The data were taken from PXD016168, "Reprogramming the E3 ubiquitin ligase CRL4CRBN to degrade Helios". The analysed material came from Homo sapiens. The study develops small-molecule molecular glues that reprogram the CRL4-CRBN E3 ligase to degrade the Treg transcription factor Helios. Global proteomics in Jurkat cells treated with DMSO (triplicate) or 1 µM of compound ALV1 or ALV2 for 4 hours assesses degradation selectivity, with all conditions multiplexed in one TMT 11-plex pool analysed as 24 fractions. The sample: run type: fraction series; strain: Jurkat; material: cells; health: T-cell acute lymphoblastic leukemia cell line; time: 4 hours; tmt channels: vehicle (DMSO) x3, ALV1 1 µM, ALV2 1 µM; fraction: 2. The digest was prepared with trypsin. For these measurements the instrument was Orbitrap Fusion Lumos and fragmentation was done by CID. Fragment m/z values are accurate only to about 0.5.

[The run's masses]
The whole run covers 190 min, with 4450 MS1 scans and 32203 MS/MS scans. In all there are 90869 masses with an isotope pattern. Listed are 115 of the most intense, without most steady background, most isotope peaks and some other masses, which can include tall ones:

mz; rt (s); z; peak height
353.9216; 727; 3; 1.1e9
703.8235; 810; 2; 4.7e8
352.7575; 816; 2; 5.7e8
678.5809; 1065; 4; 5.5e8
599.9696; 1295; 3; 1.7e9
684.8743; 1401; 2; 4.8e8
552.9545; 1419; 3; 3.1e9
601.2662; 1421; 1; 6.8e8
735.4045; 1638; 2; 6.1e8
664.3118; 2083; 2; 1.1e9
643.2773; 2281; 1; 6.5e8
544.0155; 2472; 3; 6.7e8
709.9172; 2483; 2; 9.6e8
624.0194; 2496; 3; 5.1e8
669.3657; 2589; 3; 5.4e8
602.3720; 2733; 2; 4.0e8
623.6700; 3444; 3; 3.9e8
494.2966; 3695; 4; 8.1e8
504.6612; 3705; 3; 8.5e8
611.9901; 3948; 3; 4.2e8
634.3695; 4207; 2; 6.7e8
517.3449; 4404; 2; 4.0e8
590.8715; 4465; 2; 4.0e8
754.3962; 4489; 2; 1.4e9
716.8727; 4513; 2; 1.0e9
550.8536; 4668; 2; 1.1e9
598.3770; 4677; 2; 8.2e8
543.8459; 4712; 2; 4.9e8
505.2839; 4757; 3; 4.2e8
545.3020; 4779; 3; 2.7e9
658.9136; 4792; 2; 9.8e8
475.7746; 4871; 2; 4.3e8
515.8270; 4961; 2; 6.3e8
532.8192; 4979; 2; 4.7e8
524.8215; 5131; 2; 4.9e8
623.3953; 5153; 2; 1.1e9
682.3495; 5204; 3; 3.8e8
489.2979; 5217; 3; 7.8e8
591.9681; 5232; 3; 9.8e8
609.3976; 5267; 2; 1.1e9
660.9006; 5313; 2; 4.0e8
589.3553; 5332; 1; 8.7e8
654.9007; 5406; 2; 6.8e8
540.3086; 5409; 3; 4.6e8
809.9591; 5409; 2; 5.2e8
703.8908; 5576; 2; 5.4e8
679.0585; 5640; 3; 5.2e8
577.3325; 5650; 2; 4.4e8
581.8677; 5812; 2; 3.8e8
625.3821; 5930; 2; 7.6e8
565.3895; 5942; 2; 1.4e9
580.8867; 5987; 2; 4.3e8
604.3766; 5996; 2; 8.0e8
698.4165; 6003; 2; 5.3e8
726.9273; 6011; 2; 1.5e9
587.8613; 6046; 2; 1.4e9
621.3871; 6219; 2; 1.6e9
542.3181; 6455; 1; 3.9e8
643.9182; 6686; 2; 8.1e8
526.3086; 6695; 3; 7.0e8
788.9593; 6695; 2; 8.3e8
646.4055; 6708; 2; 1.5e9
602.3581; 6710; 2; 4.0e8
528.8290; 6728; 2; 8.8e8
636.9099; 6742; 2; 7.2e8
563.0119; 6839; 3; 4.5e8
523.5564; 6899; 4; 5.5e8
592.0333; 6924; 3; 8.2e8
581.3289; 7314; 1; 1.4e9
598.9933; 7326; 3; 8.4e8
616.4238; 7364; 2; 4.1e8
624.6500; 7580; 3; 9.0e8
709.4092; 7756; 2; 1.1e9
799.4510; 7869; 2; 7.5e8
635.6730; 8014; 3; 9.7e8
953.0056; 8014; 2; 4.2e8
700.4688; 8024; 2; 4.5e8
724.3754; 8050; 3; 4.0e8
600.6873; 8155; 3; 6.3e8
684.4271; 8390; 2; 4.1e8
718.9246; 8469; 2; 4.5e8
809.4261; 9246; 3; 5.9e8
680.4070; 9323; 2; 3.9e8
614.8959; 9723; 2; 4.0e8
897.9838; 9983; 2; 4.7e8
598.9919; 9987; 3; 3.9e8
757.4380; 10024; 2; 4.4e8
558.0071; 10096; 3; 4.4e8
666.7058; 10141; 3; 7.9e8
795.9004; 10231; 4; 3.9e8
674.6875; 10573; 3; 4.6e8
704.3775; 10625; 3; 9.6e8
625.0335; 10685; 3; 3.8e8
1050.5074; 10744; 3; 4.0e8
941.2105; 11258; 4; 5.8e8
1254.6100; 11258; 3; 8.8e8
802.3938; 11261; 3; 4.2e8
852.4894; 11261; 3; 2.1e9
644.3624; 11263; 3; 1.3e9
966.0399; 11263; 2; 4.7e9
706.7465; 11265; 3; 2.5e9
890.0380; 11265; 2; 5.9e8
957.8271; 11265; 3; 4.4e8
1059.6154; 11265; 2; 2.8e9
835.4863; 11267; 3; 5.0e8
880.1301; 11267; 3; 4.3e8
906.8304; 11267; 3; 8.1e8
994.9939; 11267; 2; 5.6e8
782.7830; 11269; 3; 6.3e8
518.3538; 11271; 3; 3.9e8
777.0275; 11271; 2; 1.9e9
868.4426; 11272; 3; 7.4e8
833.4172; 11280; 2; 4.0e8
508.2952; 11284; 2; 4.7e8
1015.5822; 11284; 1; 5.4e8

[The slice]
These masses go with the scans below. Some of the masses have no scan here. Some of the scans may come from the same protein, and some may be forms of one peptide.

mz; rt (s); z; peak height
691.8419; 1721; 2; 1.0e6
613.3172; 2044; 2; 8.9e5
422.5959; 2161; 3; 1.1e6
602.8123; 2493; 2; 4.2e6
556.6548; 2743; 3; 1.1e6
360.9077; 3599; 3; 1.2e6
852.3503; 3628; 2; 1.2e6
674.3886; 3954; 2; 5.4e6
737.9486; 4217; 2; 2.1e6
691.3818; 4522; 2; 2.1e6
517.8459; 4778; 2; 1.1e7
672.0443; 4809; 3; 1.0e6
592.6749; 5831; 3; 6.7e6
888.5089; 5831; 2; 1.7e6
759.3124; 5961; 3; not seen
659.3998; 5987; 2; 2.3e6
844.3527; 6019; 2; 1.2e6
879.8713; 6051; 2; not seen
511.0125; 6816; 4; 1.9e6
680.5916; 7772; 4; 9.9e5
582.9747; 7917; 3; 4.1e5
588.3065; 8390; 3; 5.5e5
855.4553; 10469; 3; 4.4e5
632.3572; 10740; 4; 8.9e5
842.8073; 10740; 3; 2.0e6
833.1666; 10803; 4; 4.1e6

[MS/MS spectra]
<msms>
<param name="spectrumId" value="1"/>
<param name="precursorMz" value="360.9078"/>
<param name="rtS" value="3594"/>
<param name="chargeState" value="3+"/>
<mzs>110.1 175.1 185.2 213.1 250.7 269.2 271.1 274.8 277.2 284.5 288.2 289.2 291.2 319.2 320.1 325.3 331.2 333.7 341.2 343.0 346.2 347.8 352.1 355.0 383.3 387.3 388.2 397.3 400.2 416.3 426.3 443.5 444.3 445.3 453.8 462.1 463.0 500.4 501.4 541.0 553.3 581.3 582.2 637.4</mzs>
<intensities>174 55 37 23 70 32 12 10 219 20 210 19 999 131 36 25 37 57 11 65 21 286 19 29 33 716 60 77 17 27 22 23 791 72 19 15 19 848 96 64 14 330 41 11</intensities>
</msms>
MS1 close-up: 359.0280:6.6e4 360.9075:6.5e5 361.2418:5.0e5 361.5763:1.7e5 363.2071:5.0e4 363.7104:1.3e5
ID: (+229.16)-TLHLVLR 99%
Protein: Ubiquitin-ribosomal protein eS31 fusion protein (RPS27A, P62979) (or a close relative)
Fragment matches: b(3)++ at 291.2, y(4) at 500.4, b(2) at 444.3, y(3) at 387.3, b(3) at 581.3, b(4)++ at 347.8, y(2) at 288.2, Imm-H at 110.1, y(5)++ at 319.2, y(4) iso1 at 501.4, b(5)++ at 397.3, b(2) iso1 at 445.3, y(1) at 175.1, b(3) iso1 at 582.2, b(1) at 331.2, a(2) at 416.3, b(2)-H2O at 426.3, y(5) at 637.4

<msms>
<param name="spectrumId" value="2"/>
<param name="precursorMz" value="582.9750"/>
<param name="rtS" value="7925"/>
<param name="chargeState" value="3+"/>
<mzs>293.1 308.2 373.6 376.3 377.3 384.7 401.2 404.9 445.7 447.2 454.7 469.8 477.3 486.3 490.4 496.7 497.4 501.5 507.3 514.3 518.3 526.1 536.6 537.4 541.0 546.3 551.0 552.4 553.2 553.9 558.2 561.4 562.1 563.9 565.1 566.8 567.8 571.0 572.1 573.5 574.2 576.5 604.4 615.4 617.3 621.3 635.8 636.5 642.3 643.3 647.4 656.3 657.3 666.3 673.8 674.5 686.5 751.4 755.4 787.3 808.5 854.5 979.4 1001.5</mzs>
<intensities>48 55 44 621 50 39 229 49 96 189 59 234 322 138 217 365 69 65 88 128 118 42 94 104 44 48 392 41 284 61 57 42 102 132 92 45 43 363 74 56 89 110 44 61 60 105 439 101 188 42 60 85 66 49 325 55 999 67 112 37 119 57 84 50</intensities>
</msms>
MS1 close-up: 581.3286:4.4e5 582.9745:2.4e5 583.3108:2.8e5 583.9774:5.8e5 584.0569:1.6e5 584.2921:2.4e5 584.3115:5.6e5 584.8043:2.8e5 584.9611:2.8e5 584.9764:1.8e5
ID: (+229.16)-SSNPMM(+15.99)VLQLPER 95% or (+229.16)-SSNPM(+15.99)MVLQLPER 5%
Localization is not certain.
Protein: mRNA export factor RAE1 (RAE1, P78406)
Fragment matches for the leading candidate: a(2) at 376.3, b(7)++ at 496.7, b(10)++ at 673.8, b(8)++ at 553.2, y(3) at 401.2, a(3) at 490.4, b(6)++ at 447.2, y(5) at 642.3, y(4) at 514.3, b(3) at 518.3, y(6) at 755.4, y(8)++ at 501.5, b(9)++ at 617.3, y(7) at 854.5, y(8) at 1001.5, y(9)++ at 566.8, y(5) iso1 at 643.3

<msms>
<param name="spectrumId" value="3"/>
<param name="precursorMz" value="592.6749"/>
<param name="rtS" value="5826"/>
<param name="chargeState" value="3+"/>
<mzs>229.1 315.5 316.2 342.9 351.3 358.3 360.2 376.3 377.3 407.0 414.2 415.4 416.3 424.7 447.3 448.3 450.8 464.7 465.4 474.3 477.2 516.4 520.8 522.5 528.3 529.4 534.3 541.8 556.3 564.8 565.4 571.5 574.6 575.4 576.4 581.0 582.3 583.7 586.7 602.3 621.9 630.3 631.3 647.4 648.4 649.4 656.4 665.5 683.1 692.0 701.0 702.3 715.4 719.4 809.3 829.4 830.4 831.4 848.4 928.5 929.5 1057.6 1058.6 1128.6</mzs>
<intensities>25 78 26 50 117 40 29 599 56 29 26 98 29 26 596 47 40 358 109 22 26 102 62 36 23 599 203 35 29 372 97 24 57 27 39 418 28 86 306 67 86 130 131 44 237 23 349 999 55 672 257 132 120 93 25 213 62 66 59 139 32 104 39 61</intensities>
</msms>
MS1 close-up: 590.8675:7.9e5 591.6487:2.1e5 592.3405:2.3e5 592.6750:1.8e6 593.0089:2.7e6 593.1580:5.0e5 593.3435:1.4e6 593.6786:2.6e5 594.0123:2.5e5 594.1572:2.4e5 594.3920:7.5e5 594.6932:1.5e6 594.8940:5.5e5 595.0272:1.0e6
ID: (+229.16)-QMLLNVEANSAK(+229.16) 99%
Protein: Fibronectin type III and SPRY domain-containing protein 1 (FSD1, Q9BTV5)
Fragment matches: b(10)++ at 665.5, b(11)-H2O++ at 692.0, y(1) at 376.3, b(7)++ at 529.4, y(2) at 447.3, b(8)++ at 564.8, b(6)++ at 464.7, b(10)-H2O++ at 656.4, parent-H2O+++ at 586.7, b(11)++ or y(11)-H2O++ at 701.0, y(4) at 648.4, b(5) at 829.4, y(3) at 534.3, b(6) at 928.5, y(5)-NH3 at 702.3, y(4)-NH3 at 631.3, y(4)-H2O at 630.3, b(4) at 715.4, b(7) at 1057.6, y(3)-H2O at 516.4, b(5)++ at 415.4, y(5) at 719.4, b(9)++ at 621.9, b(3) at 602.3, b(8) at 1128.6, y(6) at 848.4, y(1) iso1 at 377.3, y(2) iso1 at 448.3, b(7) iso1 at 1058.6, y(5)++ at 360.2, y(6)++ at 424.7, y(4) iso1 at 649.4, y(7)++ at 474.3

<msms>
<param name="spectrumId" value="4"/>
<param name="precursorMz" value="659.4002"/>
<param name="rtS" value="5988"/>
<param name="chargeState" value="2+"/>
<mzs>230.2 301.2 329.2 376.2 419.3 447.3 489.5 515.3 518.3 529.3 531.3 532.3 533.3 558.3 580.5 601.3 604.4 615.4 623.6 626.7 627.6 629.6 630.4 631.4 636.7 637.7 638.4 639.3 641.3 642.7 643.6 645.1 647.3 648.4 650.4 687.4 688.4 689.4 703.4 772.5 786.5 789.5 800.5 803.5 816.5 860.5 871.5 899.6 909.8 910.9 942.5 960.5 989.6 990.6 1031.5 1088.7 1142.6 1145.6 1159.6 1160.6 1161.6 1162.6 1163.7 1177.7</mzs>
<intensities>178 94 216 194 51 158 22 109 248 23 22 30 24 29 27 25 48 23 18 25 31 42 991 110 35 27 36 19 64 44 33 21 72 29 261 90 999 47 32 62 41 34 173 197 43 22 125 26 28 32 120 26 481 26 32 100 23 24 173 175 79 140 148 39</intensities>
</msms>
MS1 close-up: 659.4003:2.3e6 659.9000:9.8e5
ID: (+229.16)-VWDGIAAK(+229.16) 99%
Protein: Myb-related transcription factor, partner of profilin (MYPOP, Q86VE0)
Fragment matches: y(5) at 688.4, b(3) at 630.4, y(7) at 989.6, parent-H2O++ at 650.4, y(3) at 518.3, b(1) at 329.2, y(6) at 803.5, y(1) at 376.2, b(5) at 800.5, y(2) at 447.3, b(6) at 871.5, b(7) at 942.5, y(4) at 631.4, b(2) at 515.3, a(1) at 301.2, b(4) at 687.4, a(5) at 772.5, y(5) iso1 at 689.4, y(6)-NH3 at 786.5, y(7) iso1 at 990.6

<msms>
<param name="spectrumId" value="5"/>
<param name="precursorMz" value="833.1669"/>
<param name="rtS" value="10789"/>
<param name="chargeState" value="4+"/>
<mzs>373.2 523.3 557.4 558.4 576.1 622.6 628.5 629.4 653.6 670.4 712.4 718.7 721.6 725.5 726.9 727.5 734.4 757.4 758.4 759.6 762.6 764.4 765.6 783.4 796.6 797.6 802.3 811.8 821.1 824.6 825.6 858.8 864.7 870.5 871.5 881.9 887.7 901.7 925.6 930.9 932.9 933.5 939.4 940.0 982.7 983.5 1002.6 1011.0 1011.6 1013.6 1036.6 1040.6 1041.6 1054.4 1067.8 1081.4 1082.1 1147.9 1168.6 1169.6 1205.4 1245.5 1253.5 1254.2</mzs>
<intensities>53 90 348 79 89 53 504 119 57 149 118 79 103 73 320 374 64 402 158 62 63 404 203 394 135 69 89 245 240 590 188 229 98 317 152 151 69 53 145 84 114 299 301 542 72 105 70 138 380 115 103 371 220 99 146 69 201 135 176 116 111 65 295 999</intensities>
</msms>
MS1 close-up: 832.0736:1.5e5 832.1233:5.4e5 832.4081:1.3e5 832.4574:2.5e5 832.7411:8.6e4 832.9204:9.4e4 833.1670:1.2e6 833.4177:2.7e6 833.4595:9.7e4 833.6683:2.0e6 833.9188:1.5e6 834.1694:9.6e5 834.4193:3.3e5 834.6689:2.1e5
ID: (+229.16)-VLDAPVPDC(+57.02)LGVHC(+57.02)DFHQGLLSFYNAR 99%
Protein: Fibronectin type III and SPRY domain-containing protein 1 (FSD1, Q9BTV5)
Fragment matches: b(6) at 824.6, b(4) at 628.5, b(18)+++ at 764.4, y(6) at 757.4, b(19)+++ at 783.4, y(9) at 1040.6, b(3) at 557.4, y(12)++ at 726.9, y(7) at 870.5, b(15)++ at 939.4, y(21)++ at 1253.5, b(20)+++ at 821.1, b(21)+++ at 858.8, y(9) iso1 at 1041.6, b(6) iso1 at 825.6, y(10) at 1168.6, y(6) iso1 at 758.4, y(7) iso1 at 871.5, y(5) at 670.4, y(18)++ at 1067.8, y(17)++ at 1011.0, y(19)++ at 1147.9, a(6) at 796.6, b(4) iso1 at 629.4, y(18)+++ at 712.4, y(10) iso1 at 1169.6, y(15)++ at 932.9, y(20)++ at 1205.4, y(8) at 983.5, b(8) at 1036.6, b(17)+++ at 721.6, y(14)++ at 864.7, y(4) at 523.3, b(13)++ at 802.3, b(3) iso1 at 558.4, b(5) at 725.5, y(16)++ at 982.7, b(17)++ at 1081.4, y(11)++ at 653.6, y(23)+++ at 901.7, y(15)+++ at 622.6

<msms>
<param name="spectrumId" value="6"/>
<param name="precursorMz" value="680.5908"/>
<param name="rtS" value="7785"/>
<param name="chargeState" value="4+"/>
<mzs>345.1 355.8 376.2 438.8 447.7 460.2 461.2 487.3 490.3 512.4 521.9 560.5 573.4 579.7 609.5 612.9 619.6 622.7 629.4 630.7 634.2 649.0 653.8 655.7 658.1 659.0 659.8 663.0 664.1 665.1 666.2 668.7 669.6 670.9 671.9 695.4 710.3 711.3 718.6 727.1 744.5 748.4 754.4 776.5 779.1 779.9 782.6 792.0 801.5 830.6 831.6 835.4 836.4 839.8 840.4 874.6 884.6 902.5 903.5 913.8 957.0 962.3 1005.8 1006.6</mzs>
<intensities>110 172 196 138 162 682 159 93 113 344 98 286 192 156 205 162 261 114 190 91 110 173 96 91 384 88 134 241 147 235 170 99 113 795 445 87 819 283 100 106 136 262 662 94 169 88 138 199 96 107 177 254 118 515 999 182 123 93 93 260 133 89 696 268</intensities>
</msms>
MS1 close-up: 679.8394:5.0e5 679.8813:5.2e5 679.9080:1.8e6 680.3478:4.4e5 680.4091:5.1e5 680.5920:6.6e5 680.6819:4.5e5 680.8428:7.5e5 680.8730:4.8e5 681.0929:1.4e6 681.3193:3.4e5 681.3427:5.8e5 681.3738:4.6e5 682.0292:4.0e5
ID: (+229.16)-DDLHPSFPEVSFFHSEENK(+229.16) 99%
Protein: Insulin receptor (INSR, P06213)
Fragment matches: b(4) at 710.3, y(15)+++ at 670.9, y(15)++ at 1005.8, b(2) at 460.2, y(17)+++ at 754.4, y(12)++ at 839.8, b(15)+++ at 658.1, b(4) iso1 at 711.3, y(4) at 748.4, y(5) at 835.4, y(1) at 376.2, b(13)++ at 874.6, b(4)++ at 355.8, b(6)++ at 447.7, b(2) iso1 at 461.2, y(14)++ at 957.0, y(5) iso1 at 836.4, y(2) at 490.3, b(1) at 345.1

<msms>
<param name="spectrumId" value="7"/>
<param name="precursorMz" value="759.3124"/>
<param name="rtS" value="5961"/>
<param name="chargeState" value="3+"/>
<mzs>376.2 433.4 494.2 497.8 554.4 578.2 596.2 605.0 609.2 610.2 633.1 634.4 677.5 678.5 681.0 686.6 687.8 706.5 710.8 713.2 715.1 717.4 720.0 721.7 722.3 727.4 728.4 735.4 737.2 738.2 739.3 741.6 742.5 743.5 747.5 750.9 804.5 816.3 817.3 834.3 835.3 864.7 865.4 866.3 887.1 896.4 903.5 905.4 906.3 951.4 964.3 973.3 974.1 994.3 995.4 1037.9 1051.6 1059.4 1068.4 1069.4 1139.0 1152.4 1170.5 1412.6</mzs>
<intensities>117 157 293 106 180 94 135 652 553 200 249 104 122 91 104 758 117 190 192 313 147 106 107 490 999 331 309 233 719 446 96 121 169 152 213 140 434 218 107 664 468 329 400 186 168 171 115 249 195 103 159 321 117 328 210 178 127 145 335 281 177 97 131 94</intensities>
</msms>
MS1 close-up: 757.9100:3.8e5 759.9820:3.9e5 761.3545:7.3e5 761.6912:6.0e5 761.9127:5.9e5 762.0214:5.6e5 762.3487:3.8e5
ID: DSEGC(+57.02)WVAYTLEQQDGM(+15.99)DR 99%
Protein: Integrin beta-2 (ITGB2, P05107)
Fragment matches: y(11)++ at 686.6, y(6) at 737.2, b(7) or b(14)++ at 834.3, y(10)++ at 605.0, y(5) at 609.2, y(12)++ at 721.7, y(6) iso1 at 738.2, y(7) at 865.4, b(9) at 1068.4, y(14)++ at 864.7, y(8) at 994.3, y(16)++ at 973.3, y(4) at 494.2, b(9) iso1 at 1069.4, b(8) at 905.4, b(6) at 735.4, b(7)-H2O at 816.3, y(8) iso1 at 995.4, y(5) iso1 at 610.2, b(12)++ at 706.5, y(7) iso1 at 866.3, y(9)++ at 554.4, y(7)++ at 433.4, b(18)++ at 1051.6, b(7)-H2O iso1 at 817.3, y(8)++ at 497.8

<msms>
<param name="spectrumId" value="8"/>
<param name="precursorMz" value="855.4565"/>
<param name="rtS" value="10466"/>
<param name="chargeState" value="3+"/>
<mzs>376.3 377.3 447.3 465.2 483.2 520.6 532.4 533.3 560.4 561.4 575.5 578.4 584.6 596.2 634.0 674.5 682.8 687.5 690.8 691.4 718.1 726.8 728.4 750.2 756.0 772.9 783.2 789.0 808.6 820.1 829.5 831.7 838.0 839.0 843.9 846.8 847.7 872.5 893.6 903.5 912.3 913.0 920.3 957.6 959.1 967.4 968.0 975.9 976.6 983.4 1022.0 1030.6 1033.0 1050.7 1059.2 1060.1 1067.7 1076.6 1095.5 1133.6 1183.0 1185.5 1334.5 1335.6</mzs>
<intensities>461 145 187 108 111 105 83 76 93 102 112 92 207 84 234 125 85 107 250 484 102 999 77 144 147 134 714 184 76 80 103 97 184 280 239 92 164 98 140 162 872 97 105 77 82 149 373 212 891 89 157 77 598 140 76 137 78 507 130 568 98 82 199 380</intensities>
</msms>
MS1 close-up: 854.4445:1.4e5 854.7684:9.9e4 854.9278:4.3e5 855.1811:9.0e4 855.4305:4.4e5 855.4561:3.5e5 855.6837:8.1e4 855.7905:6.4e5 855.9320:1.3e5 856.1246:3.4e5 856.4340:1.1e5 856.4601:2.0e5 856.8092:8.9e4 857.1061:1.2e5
ID: EAVNSLQEELANVQDHLNLAK(+229.16) 99%
Protein: Centriolin (CNTRL, Q7Z7A1)
Fragment matches: y(11)++ at 726.8, y(14)++ at 912.3, y(12)++ at 783.2, y(16)++ at 1033.0, y(18)++ at 1133.6, y(1) at 376.3, y(9)++ at 634.0, y(15)++ at 975.9, y(2) at 447.3, y(19)+++ at 789.0, y(13)++ at 847.7, y(18)+++ at 756.0, y(1) iso1 at 377.3, b(19)-H2O++ at 1050.7, y(4) at 674.5, b(5)-H2O at 483.2, y(7)++ at 520.6, y(19)++ at 1183.0, y(3) at 560.4, b(9)-NH3 at 983.4

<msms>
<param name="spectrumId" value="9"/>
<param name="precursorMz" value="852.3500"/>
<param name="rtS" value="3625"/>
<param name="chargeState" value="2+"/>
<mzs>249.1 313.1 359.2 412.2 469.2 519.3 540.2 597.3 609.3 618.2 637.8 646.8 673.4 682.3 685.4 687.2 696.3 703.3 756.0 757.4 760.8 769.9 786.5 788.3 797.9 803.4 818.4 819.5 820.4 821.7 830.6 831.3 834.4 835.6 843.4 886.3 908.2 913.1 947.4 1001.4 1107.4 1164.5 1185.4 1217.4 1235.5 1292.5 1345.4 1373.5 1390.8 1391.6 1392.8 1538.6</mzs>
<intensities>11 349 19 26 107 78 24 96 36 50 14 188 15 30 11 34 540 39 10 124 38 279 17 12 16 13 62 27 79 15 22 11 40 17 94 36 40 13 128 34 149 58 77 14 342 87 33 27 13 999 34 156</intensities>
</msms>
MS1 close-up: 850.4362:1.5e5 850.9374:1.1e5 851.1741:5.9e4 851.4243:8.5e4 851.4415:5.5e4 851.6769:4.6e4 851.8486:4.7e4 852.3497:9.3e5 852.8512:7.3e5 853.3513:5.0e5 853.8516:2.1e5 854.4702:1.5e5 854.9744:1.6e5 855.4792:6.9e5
ID: (+229.16)-EC(+57.02)PSDEC(+57.02)GAGVFM(+15.99) 99%
Protein: Ubiquitin-ribosomal protein eS31 fusion protein (RPS27A, P62979)
Fragment matches: b(11) at 1391.6, y(2) at 313.1, b(9) at 1235.5, b(12) at 1538.6, b(7) at 1107.4, b(6) at 947.4, y(7) at 757.4, y(4) at 469.2, y(6) at 597.3, parent-H2O++ at 843.4, b(10) at 1292.5, b(2) at 519.3, y(11) at 1185.4, b(5) at 818.4, b(8) at 1164.5, b(4) at 703.3, y(8) at 886.3, y(9) at 1001.4, y(12) at 1345.4, b(5) iso1 at 819.5, b(11)-H2O at 1373.5, y(3) at 412.2, y(5) at 540.2, b(1) at 359.2

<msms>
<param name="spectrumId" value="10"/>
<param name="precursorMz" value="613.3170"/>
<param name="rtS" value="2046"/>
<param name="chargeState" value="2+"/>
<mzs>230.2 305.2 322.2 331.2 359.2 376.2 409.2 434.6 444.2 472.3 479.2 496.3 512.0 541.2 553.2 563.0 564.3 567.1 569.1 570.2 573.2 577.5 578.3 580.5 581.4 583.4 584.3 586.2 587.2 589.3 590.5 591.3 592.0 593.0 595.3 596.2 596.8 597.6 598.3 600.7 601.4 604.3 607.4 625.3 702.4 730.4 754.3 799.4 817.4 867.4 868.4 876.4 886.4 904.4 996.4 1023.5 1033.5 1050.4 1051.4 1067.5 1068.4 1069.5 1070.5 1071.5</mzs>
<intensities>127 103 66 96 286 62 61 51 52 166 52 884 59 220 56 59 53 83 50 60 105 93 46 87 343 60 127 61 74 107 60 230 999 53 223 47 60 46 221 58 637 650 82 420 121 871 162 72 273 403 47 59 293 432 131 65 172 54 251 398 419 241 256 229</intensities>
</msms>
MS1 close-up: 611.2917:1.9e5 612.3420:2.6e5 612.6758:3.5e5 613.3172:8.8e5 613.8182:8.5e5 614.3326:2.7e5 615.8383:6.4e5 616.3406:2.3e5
ID: (+229.16)-ELEESSFR 99%
Protein: Insulin receptor (INSR, P06213)
Fragment matches: y(4) at 496.3, b(4) at 730.4, parent-H2O++ at 604.3, b(3) at 601.4, b(6) at 904.4, y(5) at 625.3, y(7) at 867.4, b(6)-H2O at 886.4, b(1) at 359.2, b(5) at 817.4, b(7) at 1051.4, b(7)-H2O at 1033.5, b(2) at 472.3, y(6) at 754.3, b(3)-NH3 at 584.3, a(4) at 702.4, a(3) at 573.2, y(2)-NH3 at 305.2, a(1) at 331.2, y(5)-H2O at 607.4, b(5)-H2O at 799.4, y(2) at 322.2, a(7) at 1023.5, y(3) at 409.2, b(3)-H2O at 583.4, a(6) at 876.4, a(2) at 444.2, y(4)-NH3 at 479.2, y(7) iso1 at 868.4

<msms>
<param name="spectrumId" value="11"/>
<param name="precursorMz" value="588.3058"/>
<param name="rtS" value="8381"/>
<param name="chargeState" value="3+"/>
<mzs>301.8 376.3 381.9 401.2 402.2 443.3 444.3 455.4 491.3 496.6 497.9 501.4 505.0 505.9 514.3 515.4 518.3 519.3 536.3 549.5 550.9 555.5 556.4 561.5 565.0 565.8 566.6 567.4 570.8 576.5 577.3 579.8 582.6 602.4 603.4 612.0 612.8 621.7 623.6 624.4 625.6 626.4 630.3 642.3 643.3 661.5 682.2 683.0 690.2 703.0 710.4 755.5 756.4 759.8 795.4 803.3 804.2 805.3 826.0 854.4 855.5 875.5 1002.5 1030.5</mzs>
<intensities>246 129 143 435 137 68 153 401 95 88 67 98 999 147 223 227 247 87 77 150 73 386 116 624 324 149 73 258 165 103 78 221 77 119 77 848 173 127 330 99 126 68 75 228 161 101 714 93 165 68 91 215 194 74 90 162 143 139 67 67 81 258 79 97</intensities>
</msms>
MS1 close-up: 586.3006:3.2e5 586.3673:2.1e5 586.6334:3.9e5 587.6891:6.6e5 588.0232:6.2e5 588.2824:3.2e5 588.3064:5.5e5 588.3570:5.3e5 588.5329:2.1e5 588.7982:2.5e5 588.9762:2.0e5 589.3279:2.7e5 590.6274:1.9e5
Relative to scan 2, this peptide measures about 15.99 Da heavier. The peaks in common include scan 2's b(3), y(3), y(4), y(5), y(6), y(7) and y(8)++. Shifted by that mass, divided by the ion's charge: scan 2's b(6)++ to 455.4, b(7)++ to 505.0, b(8)++ to 561.5, b(9)++ to 625.6, b(10)++ to 682.2.
ID: (+229.16)-SSNPM(+15.99)M(+15.99)VLQLPER 99%
Protein: mRNA export factor RAE1 (RAE1, P78406)
Fragment matches: b(7)++ at 505.0, b(10)++ at 682.2, b(8)++ at 561.5, y(3) at 401.2, b(6)++ at 455.4, y(10)++ at 623.6, b(3) at 518.3, y(5) at 642.3, y(4) at 514.3, y(6) at 755.5, y(3) iso1 at 402.2, a(2) at 376.3, b(9)++ at 625.6, y(5)-H2O at 624.4, y(8)++ at 501.4, b(3) iso1 at 519.3, parent-H2O+++ at 582.6, y(7) at 854.4

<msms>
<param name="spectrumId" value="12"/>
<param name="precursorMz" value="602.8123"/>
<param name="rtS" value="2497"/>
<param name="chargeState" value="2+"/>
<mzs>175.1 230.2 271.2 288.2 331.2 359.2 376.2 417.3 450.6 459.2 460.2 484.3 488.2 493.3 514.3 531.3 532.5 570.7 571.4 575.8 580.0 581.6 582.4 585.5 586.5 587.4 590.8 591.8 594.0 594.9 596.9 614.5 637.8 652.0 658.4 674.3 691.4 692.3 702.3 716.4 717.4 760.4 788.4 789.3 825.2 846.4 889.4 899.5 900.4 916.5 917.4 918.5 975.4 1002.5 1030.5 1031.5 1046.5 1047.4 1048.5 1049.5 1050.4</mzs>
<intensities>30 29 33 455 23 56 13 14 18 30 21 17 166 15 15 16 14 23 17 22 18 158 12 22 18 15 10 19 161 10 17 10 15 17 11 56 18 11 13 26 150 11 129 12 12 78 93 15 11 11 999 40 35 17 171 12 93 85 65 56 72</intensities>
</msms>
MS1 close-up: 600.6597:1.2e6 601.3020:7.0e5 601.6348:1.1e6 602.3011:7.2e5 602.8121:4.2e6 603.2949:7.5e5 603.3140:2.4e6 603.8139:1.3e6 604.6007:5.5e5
ID: (+229.16)-EEWNEIR 99%
Protein: Phosphatase and actin regulator 4 (PHACTR4, Q8IZ21)
Fragment matches: b(5) at 917.4, y(2) at 288.2, b(6) at 1030.5, b(2) at 488.2, parent-H2O++ at 594.0, y(5) at 717.4, b(4) at 788.4, a(5) at 889.4, y(6) at 846.4, b(3) at 674.3, b(1) at 359.2, b(5) iso1 at 918.5, y(2)-NH3 at 271.2, y(1) at 175.1, a(1) at 331.2, b(6) iso1 at 1031.5, b(4) iso1 at 789.3

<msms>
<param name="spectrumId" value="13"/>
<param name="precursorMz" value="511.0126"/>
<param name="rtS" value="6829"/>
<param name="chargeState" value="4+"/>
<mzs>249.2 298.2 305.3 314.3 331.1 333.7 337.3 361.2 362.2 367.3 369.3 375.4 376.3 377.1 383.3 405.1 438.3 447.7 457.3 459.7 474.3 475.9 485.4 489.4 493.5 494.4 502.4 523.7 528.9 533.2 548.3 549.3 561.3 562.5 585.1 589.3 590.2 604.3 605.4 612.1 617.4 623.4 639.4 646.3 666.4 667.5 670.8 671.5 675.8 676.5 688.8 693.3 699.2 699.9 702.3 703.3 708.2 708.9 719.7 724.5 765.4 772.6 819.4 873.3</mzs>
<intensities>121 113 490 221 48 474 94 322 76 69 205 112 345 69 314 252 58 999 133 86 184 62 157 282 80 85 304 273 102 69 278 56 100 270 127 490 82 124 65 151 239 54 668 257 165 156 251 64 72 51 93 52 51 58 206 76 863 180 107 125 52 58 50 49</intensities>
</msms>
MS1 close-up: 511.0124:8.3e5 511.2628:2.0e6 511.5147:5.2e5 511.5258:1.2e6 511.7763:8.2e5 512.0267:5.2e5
ID: (+229.16)-LNFSQVHIMDEHWR 99%
Protein: Centriolin (CNTRL, Q7Z7A1)
Fragment matches: b(10)++ at 708.2, y(2) at 361.2, y(8)++ at 562.5, y(4)++ at 314.3, y(9)++ at 612.1, b(2) at 457.3, b(8)++ at 585.1, b(3) at 604.3, y(8)+++ at 375.4, y(11)++ at 719.7, y(2) iso1 at 362.2, y(10)++ at 675.8, b(3) iso1 at 605.4, b(11)++ at 772.6, b(5) at 819.4, y(6) at 873.3

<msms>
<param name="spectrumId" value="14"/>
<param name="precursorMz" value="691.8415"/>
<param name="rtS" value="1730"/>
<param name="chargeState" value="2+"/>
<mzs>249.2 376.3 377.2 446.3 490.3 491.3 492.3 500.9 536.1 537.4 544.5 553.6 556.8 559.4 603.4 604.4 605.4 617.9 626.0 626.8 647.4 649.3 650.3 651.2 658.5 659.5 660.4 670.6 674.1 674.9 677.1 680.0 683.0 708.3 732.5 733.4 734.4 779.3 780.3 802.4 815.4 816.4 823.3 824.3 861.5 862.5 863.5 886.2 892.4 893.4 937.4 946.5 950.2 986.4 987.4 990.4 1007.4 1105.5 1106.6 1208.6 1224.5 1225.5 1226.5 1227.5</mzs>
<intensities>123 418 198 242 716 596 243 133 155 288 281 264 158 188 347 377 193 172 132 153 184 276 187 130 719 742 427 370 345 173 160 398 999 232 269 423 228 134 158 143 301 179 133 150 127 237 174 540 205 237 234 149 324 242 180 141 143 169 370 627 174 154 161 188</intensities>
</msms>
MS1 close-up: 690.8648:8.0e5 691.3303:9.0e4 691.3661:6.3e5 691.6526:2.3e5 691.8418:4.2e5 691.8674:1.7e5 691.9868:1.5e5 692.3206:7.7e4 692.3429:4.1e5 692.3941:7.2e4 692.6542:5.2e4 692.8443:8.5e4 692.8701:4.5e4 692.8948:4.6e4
ID: (+229.16)-SELENSGFDR 60%
Protein: Ubiquitin carboxyl-terminal hydrolase 37 (USP37, Q86T82), if the peptide is right
Fragment matches: parent-H2O++ at 683.0, b(9) at 1208.6, b(2) at 446.3, y(8) at 937.4, b(3) at 559.4, y(7) at 824.3, b(7) at 946.5, b(5) at 802.4

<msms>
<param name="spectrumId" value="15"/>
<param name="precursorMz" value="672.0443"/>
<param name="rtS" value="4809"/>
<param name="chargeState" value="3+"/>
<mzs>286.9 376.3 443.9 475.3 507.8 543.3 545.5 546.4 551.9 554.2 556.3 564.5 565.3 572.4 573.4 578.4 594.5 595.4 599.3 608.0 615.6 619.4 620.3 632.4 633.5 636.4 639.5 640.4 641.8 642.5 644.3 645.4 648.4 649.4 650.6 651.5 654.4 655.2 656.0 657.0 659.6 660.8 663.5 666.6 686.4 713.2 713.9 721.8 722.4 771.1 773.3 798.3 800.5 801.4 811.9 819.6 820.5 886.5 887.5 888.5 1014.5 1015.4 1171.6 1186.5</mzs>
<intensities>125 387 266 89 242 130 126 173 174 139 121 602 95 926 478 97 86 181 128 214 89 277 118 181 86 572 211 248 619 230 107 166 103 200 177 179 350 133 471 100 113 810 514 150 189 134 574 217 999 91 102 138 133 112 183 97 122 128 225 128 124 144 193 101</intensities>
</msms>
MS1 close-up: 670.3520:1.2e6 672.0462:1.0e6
ID: (+229.16)-SAAC(+57.02)PGLQLSNNPVK(+229.16) 99%
Protein: Integrin beta-2 (ITGB2, P05107)
Fragment matches: y(3) at 572.4, b(9)++ at 564.5, b(11)-H2O++ at 656.0, y(1) at 376.3, b(4) at 619.4, b(7)++ at 443.9, b(8)++ at 507.8, y(6) at 887.5, b(12)++ at 721.8, b(10)++ at 608.0, y(4) at 686.4, y(5) at 800.5, b(7) at 886.5, y(6) iso1 at 888.5, y(3)++ at 286.9, b(8) at 1014.5, b(4) iso1 at 620.3, b(6) at 773.3, y(2) at 475.3

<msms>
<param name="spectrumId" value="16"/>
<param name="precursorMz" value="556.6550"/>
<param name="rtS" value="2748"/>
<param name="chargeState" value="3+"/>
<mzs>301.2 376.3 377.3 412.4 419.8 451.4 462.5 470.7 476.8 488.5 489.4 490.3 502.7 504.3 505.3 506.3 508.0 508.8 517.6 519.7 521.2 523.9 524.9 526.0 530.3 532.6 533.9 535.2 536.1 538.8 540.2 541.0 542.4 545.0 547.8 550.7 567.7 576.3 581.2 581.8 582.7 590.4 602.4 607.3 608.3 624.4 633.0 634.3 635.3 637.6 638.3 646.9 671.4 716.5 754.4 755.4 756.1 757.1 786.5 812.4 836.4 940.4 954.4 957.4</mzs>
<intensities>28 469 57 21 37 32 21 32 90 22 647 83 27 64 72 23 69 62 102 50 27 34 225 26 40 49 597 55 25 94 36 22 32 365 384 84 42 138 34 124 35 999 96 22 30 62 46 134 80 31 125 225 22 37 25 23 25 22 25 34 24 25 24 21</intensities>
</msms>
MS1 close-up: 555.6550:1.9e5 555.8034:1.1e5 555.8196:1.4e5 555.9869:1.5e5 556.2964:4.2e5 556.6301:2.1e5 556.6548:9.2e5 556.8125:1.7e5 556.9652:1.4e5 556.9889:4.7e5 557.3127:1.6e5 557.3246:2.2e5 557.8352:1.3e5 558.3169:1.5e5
ID: (+229.16)-HLQDDNNLLK(+229.16) 99%
Protein: Centriolin (CNTRL, Q7Z7A1)
Fragment matches: b(8)++ at 590.4, y(2) at 489.4, b(7)++ at 533.9, y(1) at 376.3, b(7)-H2O++ at 524.9, b(9)++ at 646.9, b(9)-NH3++ or b(9)-H2O++ at 638.3, y(3) at 602.4, b(6)++ at 476.8, parent-H2O+++ at 550.7, y(2) iso1 at 490.3, y(1) iso1 at 377.3, y(4) at 716.5, b(3) at 608.3

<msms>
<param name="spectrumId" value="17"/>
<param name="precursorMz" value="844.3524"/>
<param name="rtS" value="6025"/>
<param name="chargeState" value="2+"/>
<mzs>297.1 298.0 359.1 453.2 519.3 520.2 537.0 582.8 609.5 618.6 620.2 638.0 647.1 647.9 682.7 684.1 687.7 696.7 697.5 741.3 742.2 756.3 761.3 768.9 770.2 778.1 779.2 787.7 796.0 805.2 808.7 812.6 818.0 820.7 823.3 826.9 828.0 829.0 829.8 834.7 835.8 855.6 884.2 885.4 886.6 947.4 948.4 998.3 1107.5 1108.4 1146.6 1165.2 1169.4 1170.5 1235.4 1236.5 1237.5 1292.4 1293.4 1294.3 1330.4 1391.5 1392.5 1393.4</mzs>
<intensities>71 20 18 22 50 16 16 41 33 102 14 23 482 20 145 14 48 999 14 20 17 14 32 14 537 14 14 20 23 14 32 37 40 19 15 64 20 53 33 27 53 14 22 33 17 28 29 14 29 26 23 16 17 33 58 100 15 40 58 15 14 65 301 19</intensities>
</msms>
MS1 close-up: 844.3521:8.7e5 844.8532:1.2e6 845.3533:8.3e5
Compared with scan 9, this peptide measures about 16.00 Da lighter. The peaks in common include scan 9's b(1), b(2), b(6), b(9), b(10) and b(11). Shifted by that mass: that scan's y(2) to 297.1, y(4) to 453.2, y(7) to 741.3.
ID: (+229.16)-EC(+57.02)PSDEC(+57.02)GAGVFM 90%
Protein: Ubiquitin-ribosomal protein eS31 fusion protein (RPS27A, P62979)
Fragment matches: y(2) at 297.1, b(11) at 1391.5, b(9) at 1235.4, b(2) at 519.3, b(10) at 1292.4, b(6) at 947.4, y(4) at 453.2, y(7) at 741.3, b(1) at 359.1, b(2) iso1 at 520.2

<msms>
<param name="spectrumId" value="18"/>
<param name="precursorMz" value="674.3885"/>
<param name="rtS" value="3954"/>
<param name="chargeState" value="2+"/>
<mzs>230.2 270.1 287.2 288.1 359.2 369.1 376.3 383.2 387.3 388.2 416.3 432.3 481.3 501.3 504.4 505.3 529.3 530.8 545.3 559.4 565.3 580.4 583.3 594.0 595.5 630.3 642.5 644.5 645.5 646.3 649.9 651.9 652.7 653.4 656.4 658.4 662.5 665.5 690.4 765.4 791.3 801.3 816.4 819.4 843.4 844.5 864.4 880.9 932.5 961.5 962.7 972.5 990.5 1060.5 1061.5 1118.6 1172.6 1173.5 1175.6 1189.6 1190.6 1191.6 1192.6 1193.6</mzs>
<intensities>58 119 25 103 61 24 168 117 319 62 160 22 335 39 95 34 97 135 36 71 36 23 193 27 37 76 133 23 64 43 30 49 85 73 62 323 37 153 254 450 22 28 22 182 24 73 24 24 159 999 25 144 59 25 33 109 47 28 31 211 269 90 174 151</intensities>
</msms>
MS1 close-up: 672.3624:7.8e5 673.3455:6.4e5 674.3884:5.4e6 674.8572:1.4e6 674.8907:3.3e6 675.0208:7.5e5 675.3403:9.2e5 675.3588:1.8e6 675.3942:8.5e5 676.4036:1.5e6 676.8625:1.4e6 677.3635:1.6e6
ID: (+229.16)-GEIEWQK(+229.16) 99%
Protein: Centriolin (CNTRL, Q7Z7A1)
Fragment matches: b(4) at 658.4, y(3) at 690.4, y(4) at 819.4, y(1) at 376.3, b(2) at 416.3, y(5) at 932.5, parent-H2O++ at 665.5, b(6) at 972.5, b(3) at 529.3, y(2) at 504.4, b(5) at 844.5, y(1)-NH3 at 359.2, a(3) at 501.3, y(2) iso1 at 505.3, y(6) at 1061.5, y(4)-H2O at 801.3, b(1) at 287.2, a(5) at 816.4

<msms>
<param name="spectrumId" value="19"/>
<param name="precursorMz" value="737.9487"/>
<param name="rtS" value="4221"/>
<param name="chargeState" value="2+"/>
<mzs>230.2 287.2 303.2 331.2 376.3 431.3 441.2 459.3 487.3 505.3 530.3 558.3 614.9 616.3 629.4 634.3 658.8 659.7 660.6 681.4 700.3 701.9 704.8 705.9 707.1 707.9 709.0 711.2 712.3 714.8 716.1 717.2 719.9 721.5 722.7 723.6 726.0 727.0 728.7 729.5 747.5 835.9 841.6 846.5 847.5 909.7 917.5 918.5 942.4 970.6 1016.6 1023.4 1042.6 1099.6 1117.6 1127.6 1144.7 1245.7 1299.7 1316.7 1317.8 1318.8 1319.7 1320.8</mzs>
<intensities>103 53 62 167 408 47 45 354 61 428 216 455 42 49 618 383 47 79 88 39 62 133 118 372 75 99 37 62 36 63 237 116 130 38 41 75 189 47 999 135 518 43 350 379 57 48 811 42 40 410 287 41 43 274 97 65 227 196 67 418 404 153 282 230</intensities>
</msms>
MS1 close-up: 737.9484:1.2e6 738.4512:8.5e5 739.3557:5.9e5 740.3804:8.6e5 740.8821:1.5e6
ID: (+229.16)-TQVAVLEEK(+229.16) 99%
Protein: Centriolin (CNTRL, Q7Z7A1)
Fragment matches: parent-H2O++ at 728.7, y(6) at 917.5, b(4) at 629.4, y(4) at 747.5, b(3) at 558.3, y(2) at 505.3, b(7) at 970.6, y(1) at 376.3, y(3) at 634.3, y(5) at 846.5, b(2) at 459.3, b(6) at 841.6, y(7) at 1016.6, b(8) at 1099.6, y(8) at 1144.7, a(3) at 530.3, b(1) at 331.2, y(8)-NH3 at 1127.6, a(1) at 303.2, y(2)-H2O at 487.3, y(5) iso1 at 847.5, y(3)-H2O at 616.3, a(2) at 431.3, b(2)-H2O at 441.2, y(6) iso1 at 918.5

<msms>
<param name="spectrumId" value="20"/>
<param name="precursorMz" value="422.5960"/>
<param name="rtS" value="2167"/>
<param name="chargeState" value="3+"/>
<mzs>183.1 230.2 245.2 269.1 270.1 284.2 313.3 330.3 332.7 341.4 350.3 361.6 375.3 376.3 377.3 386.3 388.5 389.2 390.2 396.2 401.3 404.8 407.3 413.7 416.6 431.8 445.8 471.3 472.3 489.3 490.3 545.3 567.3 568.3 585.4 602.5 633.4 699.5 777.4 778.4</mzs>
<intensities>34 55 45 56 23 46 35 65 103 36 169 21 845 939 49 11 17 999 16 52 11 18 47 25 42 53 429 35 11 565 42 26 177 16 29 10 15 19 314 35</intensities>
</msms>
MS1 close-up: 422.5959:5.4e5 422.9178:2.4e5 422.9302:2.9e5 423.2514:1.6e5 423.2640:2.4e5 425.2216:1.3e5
ID: (+229.16)-M(+15.99)VMGLLK(+229.16) 45% or (+229.16)-M(+15.99)VMLGLK(+229.16) 20% or (+229.16)-RGYNGLK(+229.16) 5% or (+229.16)-MVM(+15.99)LGLK(+229.16) 5%
Fragment matches for the leading candidate: b(5)++ at 389.2, y(1) at 376.3, y(2) at 489.3, b(5) at 777.4, b(4)++ at 332.7, y(4)++ at 330.3, y(2)++ at 245.2, y(2) iso1 at 490.3, y(2)-H2O at 471.3, b(5) iso1 at 778.4, y(3)-NH3 at 585.4, y(2)-H2O iso1 at 472.3

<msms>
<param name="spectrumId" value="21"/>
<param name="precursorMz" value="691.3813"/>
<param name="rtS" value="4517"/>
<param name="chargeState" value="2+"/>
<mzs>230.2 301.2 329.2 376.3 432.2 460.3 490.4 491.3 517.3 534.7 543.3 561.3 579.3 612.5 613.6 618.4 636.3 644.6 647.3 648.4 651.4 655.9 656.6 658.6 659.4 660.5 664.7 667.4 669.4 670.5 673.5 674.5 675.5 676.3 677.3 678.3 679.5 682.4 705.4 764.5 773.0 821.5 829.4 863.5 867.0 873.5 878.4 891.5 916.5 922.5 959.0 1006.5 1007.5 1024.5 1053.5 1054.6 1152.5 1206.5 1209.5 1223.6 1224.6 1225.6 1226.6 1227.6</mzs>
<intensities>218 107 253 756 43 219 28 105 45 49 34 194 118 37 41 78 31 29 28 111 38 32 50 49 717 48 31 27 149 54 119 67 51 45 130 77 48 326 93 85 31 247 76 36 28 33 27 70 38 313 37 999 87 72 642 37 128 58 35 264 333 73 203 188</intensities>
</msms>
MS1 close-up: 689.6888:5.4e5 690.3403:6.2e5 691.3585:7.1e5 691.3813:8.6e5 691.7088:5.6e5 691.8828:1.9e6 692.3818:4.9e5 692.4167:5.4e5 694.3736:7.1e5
ID: (+229.16)-VMTGSWDK(+229.16) 99%
Protein: mRNA export factor RAE1 (RAE1, P78406)
Fragment matches: b(7) at 1006.5, y(1) at 376.3, y(3)-H2O at 659.4, y(7) at 1053.5, parent-H2O++ at 682.4, y(6) at 922.5, b(1) at 329.2, y(5) at 821.5, b(2) at 460.3, b(3) at 561.3, y(3) at 677.3, a(1) at 301.2, y(2) at 491.3, b(5) at 705.4, b(7) iso1 at 1007.5, y(4) at 764.5, b(4) at 618.4, b(6) at 891.5, y(3)-H2O iso1 at 660.5, a(2) at 432.2, y(7) iso1 at 1054.6, a(6) at 863.5, b(3)-H2O at 543.3, b(6)-H2O at 873.5

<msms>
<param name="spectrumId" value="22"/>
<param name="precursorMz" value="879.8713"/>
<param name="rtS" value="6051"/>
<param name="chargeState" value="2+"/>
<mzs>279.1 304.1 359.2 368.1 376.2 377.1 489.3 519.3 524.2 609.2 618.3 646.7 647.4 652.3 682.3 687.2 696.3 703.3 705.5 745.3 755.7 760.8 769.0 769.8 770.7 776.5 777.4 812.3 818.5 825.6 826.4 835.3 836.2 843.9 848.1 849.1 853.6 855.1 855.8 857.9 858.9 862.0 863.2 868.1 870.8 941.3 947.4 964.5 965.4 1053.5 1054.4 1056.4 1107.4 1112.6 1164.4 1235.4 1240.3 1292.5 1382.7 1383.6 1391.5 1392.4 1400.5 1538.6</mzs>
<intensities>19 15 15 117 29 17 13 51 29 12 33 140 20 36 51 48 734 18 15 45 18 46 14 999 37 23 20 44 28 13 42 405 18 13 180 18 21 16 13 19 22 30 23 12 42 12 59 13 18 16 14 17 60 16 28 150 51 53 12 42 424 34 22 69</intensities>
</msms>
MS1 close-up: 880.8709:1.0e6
Against scan 17, the neutral mass is about 71.04 Da heavier. Recurring here: scan 17's b(2), b(6), b(9), b(10) and b(11). Shifted by that mass: scan 17's y(2) to 368.1 (y(3) here), y(4) to 524.2 (y(5) here), y(7) to 812.3 (y(8) here).
ID: (+229.16)-EC(+57.02)PSDEC(+57.02)GAGVFMA 99%
Protein: Ubiquitin-ribosomal protein eS31 fusion protein (RPS27A, P62979)
Fragment matches: b(11) at 1391.5, b(9) at 1235.4, y(3) at 368.1, b(12) at 1538.6, b(7) at 1107.4, b(6) at 947.4, b(10) at 1292.5, y(12) at 1240.3, b(2) at 519.3, y(8) at 812.3, parent-H2O++ at 870.8, y(7) at 652.3, b(11) iso1 at 1392.4, y(5) at 524.2, b(5) at 818.5, b(8) at 1164.4, y(13) at 1400.5

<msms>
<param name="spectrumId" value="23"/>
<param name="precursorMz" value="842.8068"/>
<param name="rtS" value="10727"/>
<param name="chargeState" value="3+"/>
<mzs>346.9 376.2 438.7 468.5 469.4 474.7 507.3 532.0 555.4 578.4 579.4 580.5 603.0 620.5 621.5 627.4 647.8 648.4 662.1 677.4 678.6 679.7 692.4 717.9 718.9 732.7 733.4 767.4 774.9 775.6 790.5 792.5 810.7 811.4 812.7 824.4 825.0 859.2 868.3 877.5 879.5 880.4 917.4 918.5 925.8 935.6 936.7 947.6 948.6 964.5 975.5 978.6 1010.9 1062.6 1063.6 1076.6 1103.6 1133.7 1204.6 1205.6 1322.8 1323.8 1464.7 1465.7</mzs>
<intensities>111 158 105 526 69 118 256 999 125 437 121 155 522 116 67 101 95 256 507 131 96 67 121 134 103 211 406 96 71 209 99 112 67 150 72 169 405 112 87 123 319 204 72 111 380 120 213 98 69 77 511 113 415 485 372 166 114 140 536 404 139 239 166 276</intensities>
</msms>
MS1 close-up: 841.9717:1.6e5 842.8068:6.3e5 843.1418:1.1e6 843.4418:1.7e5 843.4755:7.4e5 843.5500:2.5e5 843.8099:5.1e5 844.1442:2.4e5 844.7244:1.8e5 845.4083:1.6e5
ID: (+229.16)-VLLHLAADPYPEVSDVAMK(+229.16) 99%
Protein: Regulatory-associated protein of mTOR (RPTOR, Q8N122)
Fragment matches: b(8)++ at 532.0, y(9) at 1204.6, y(9)++ at 603.0, b(16)++ at 975.5, b(10)++ at 662.1, b(8) at 1062.6, y(3) at 578.4, b(17)++ at 1010.9, y(9) iso1 at 1205.6, b(15)++ at 925.8, b(8) iso1 at 1063.6, y(6) at 879.5, y(2) at 507.3, y(6) iso1 at 880.4, b(13)++ at 824.4, y(11) at 1464.7, y(1) at 376.2, b(9)++ at 580.5, b(10) at 1322.8, y(4) at 677.4, b(3) at 555.4, b(4) at 692.4, y(3) iso1 at 579.4, b(7)++ at 474.7, y(7) at 978.6, y(5) at 792.5, b(14)-H2O++ at 859.2, b(4)++ at 346.9, b(6)++ at 438.7, y(12)++ at 790.5, b(7) at 947.6, b(14)++ at 868.3, b(12)++ at 774.9, b(7) iso1 at 948.6

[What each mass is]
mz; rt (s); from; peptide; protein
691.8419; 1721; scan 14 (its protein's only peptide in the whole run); (+229.16)-SELENSGFDR (uncertain); USP37, if the peptide is right (rests on one peptide)
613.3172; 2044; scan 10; (+229.16)-ELEESSFR; INSR
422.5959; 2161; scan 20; (+229.16)-M(+15.99)VMGLLK(+229.16) (only a guess); -
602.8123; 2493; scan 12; (+229.16)-EEWNEIR; PHACTR4
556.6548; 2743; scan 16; (+229.16)-HLQDDNNLLK(+229.16); CNTRL
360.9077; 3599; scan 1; (+229.16)-TLHLVLR; RPS27A (or a close relative)
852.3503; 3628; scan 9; (+229.16)-EC(+57.02)PSDEC(+57.02)GAGVFM(+15.99); RPS27A
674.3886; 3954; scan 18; (+229.16)-GEIEWQK(+229.16); CNTRL
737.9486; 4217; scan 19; (+229.16)-TQVAVLEEK(+229.16); CNTRL
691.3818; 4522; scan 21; (+229.16)-VMTGSWDK(+229.16); RAE1
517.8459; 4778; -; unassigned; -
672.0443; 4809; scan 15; (+229.16)-SAAC(+57.02)PGLQLSNNPVK(+229.16); ITGB2
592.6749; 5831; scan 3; (+229.16)-QMLLNVEANSAK(+229.16); FSD1
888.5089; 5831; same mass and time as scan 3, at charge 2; (+229.16)-QMLLNVEANSAK(+229.16); FSD1
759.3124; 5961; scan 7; DSEGC(+57.02)WVAYTLEQQDGM(+15.99)DR; ITGB2
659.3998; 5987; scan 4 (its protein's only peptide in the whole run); (+229.16)-VWDGIAAK(+229.16); MYPOP (rests on one peptide)
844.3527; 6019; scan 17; (+229.16)-EC(+57.02)PSDEC(+57.02)GAGVFM; RPS27A
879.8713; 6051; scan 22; (+229.16)-EC(+57.02)PSDEC(+57.02)GAGVFMA; RPS27A
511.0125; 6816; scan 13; (+229.16)-LNFSQVHIMDEHWR; CNTRL
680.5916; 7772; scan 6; (+229.16)-DDLHPSFPEVSFFHSEENK(+229.16); INSR
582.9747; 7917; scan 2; (+229.16)-SSNPMM(+15.99)VLQLPER (site uncertain); RAE1
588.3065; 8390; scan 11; (+229.16)-SSNPM(+15.99)M(+15.99)VLQLPER; RAE1
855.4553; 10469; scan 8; EAVNSLQEELANVQDHLNLAK(+229.16); CNTRL
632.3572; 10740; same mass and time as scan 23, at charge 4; (+229.16)-VLLHLAADPYPEVSDVAMK(+229.16); RPTOR
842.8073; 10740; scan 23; (+229.16)-VLLHLAADPYPEVSDVAMK(+229.16); RPTOR
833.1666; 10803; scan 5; (+229.16)-VLDAPVPDC(+57.02)LGVHC(+57.02)DFHQGLLSFYNAR; FSD1

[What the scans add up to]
- Scans 1, 9, 17 and 22: 3 peptides of Ubiquitin-ribosomal protein eS31 fusion protein (RPS27A, P62979). These scans cover residues 66-72 and 120-133 of its 156 residues. 1 of the peptides could also come from a close relative.
- Scans 2, 11 and 21: 2 peptides of mRNA export factor RAE1 (RAE1, P78406). These scans cover residues 144-151 and 160-172 of its 368 residues.
- Scans 3 and 5: 2 peptides of Fibronectin type III and SPRY domain-containing protein 1 (FSD1, Q9BTV5). These scans cover residues 31-42 and 413-439 of its 496 residues.
- Scans 6 and 10: 2 peptides of Insulin receptor (INSR, P06213). These scans cover residues 722-729 and 1292-1310 of its 1382 residues.
- Scans 7 and 15: 2 peptides of Integrin beta-2 (ITGB2, P05107). These scans cover residues 644-658 and 666-684 of its 769 residues.
- Scans 8, 13, 16, 18 and 19: 5 peptides of Centriolin (CNTRL, Q7Z7A1). These scans cover residues 777-786, 1729-1737, 1752-1758, 1864-1884 and 2220-2233 of its 2325 residues.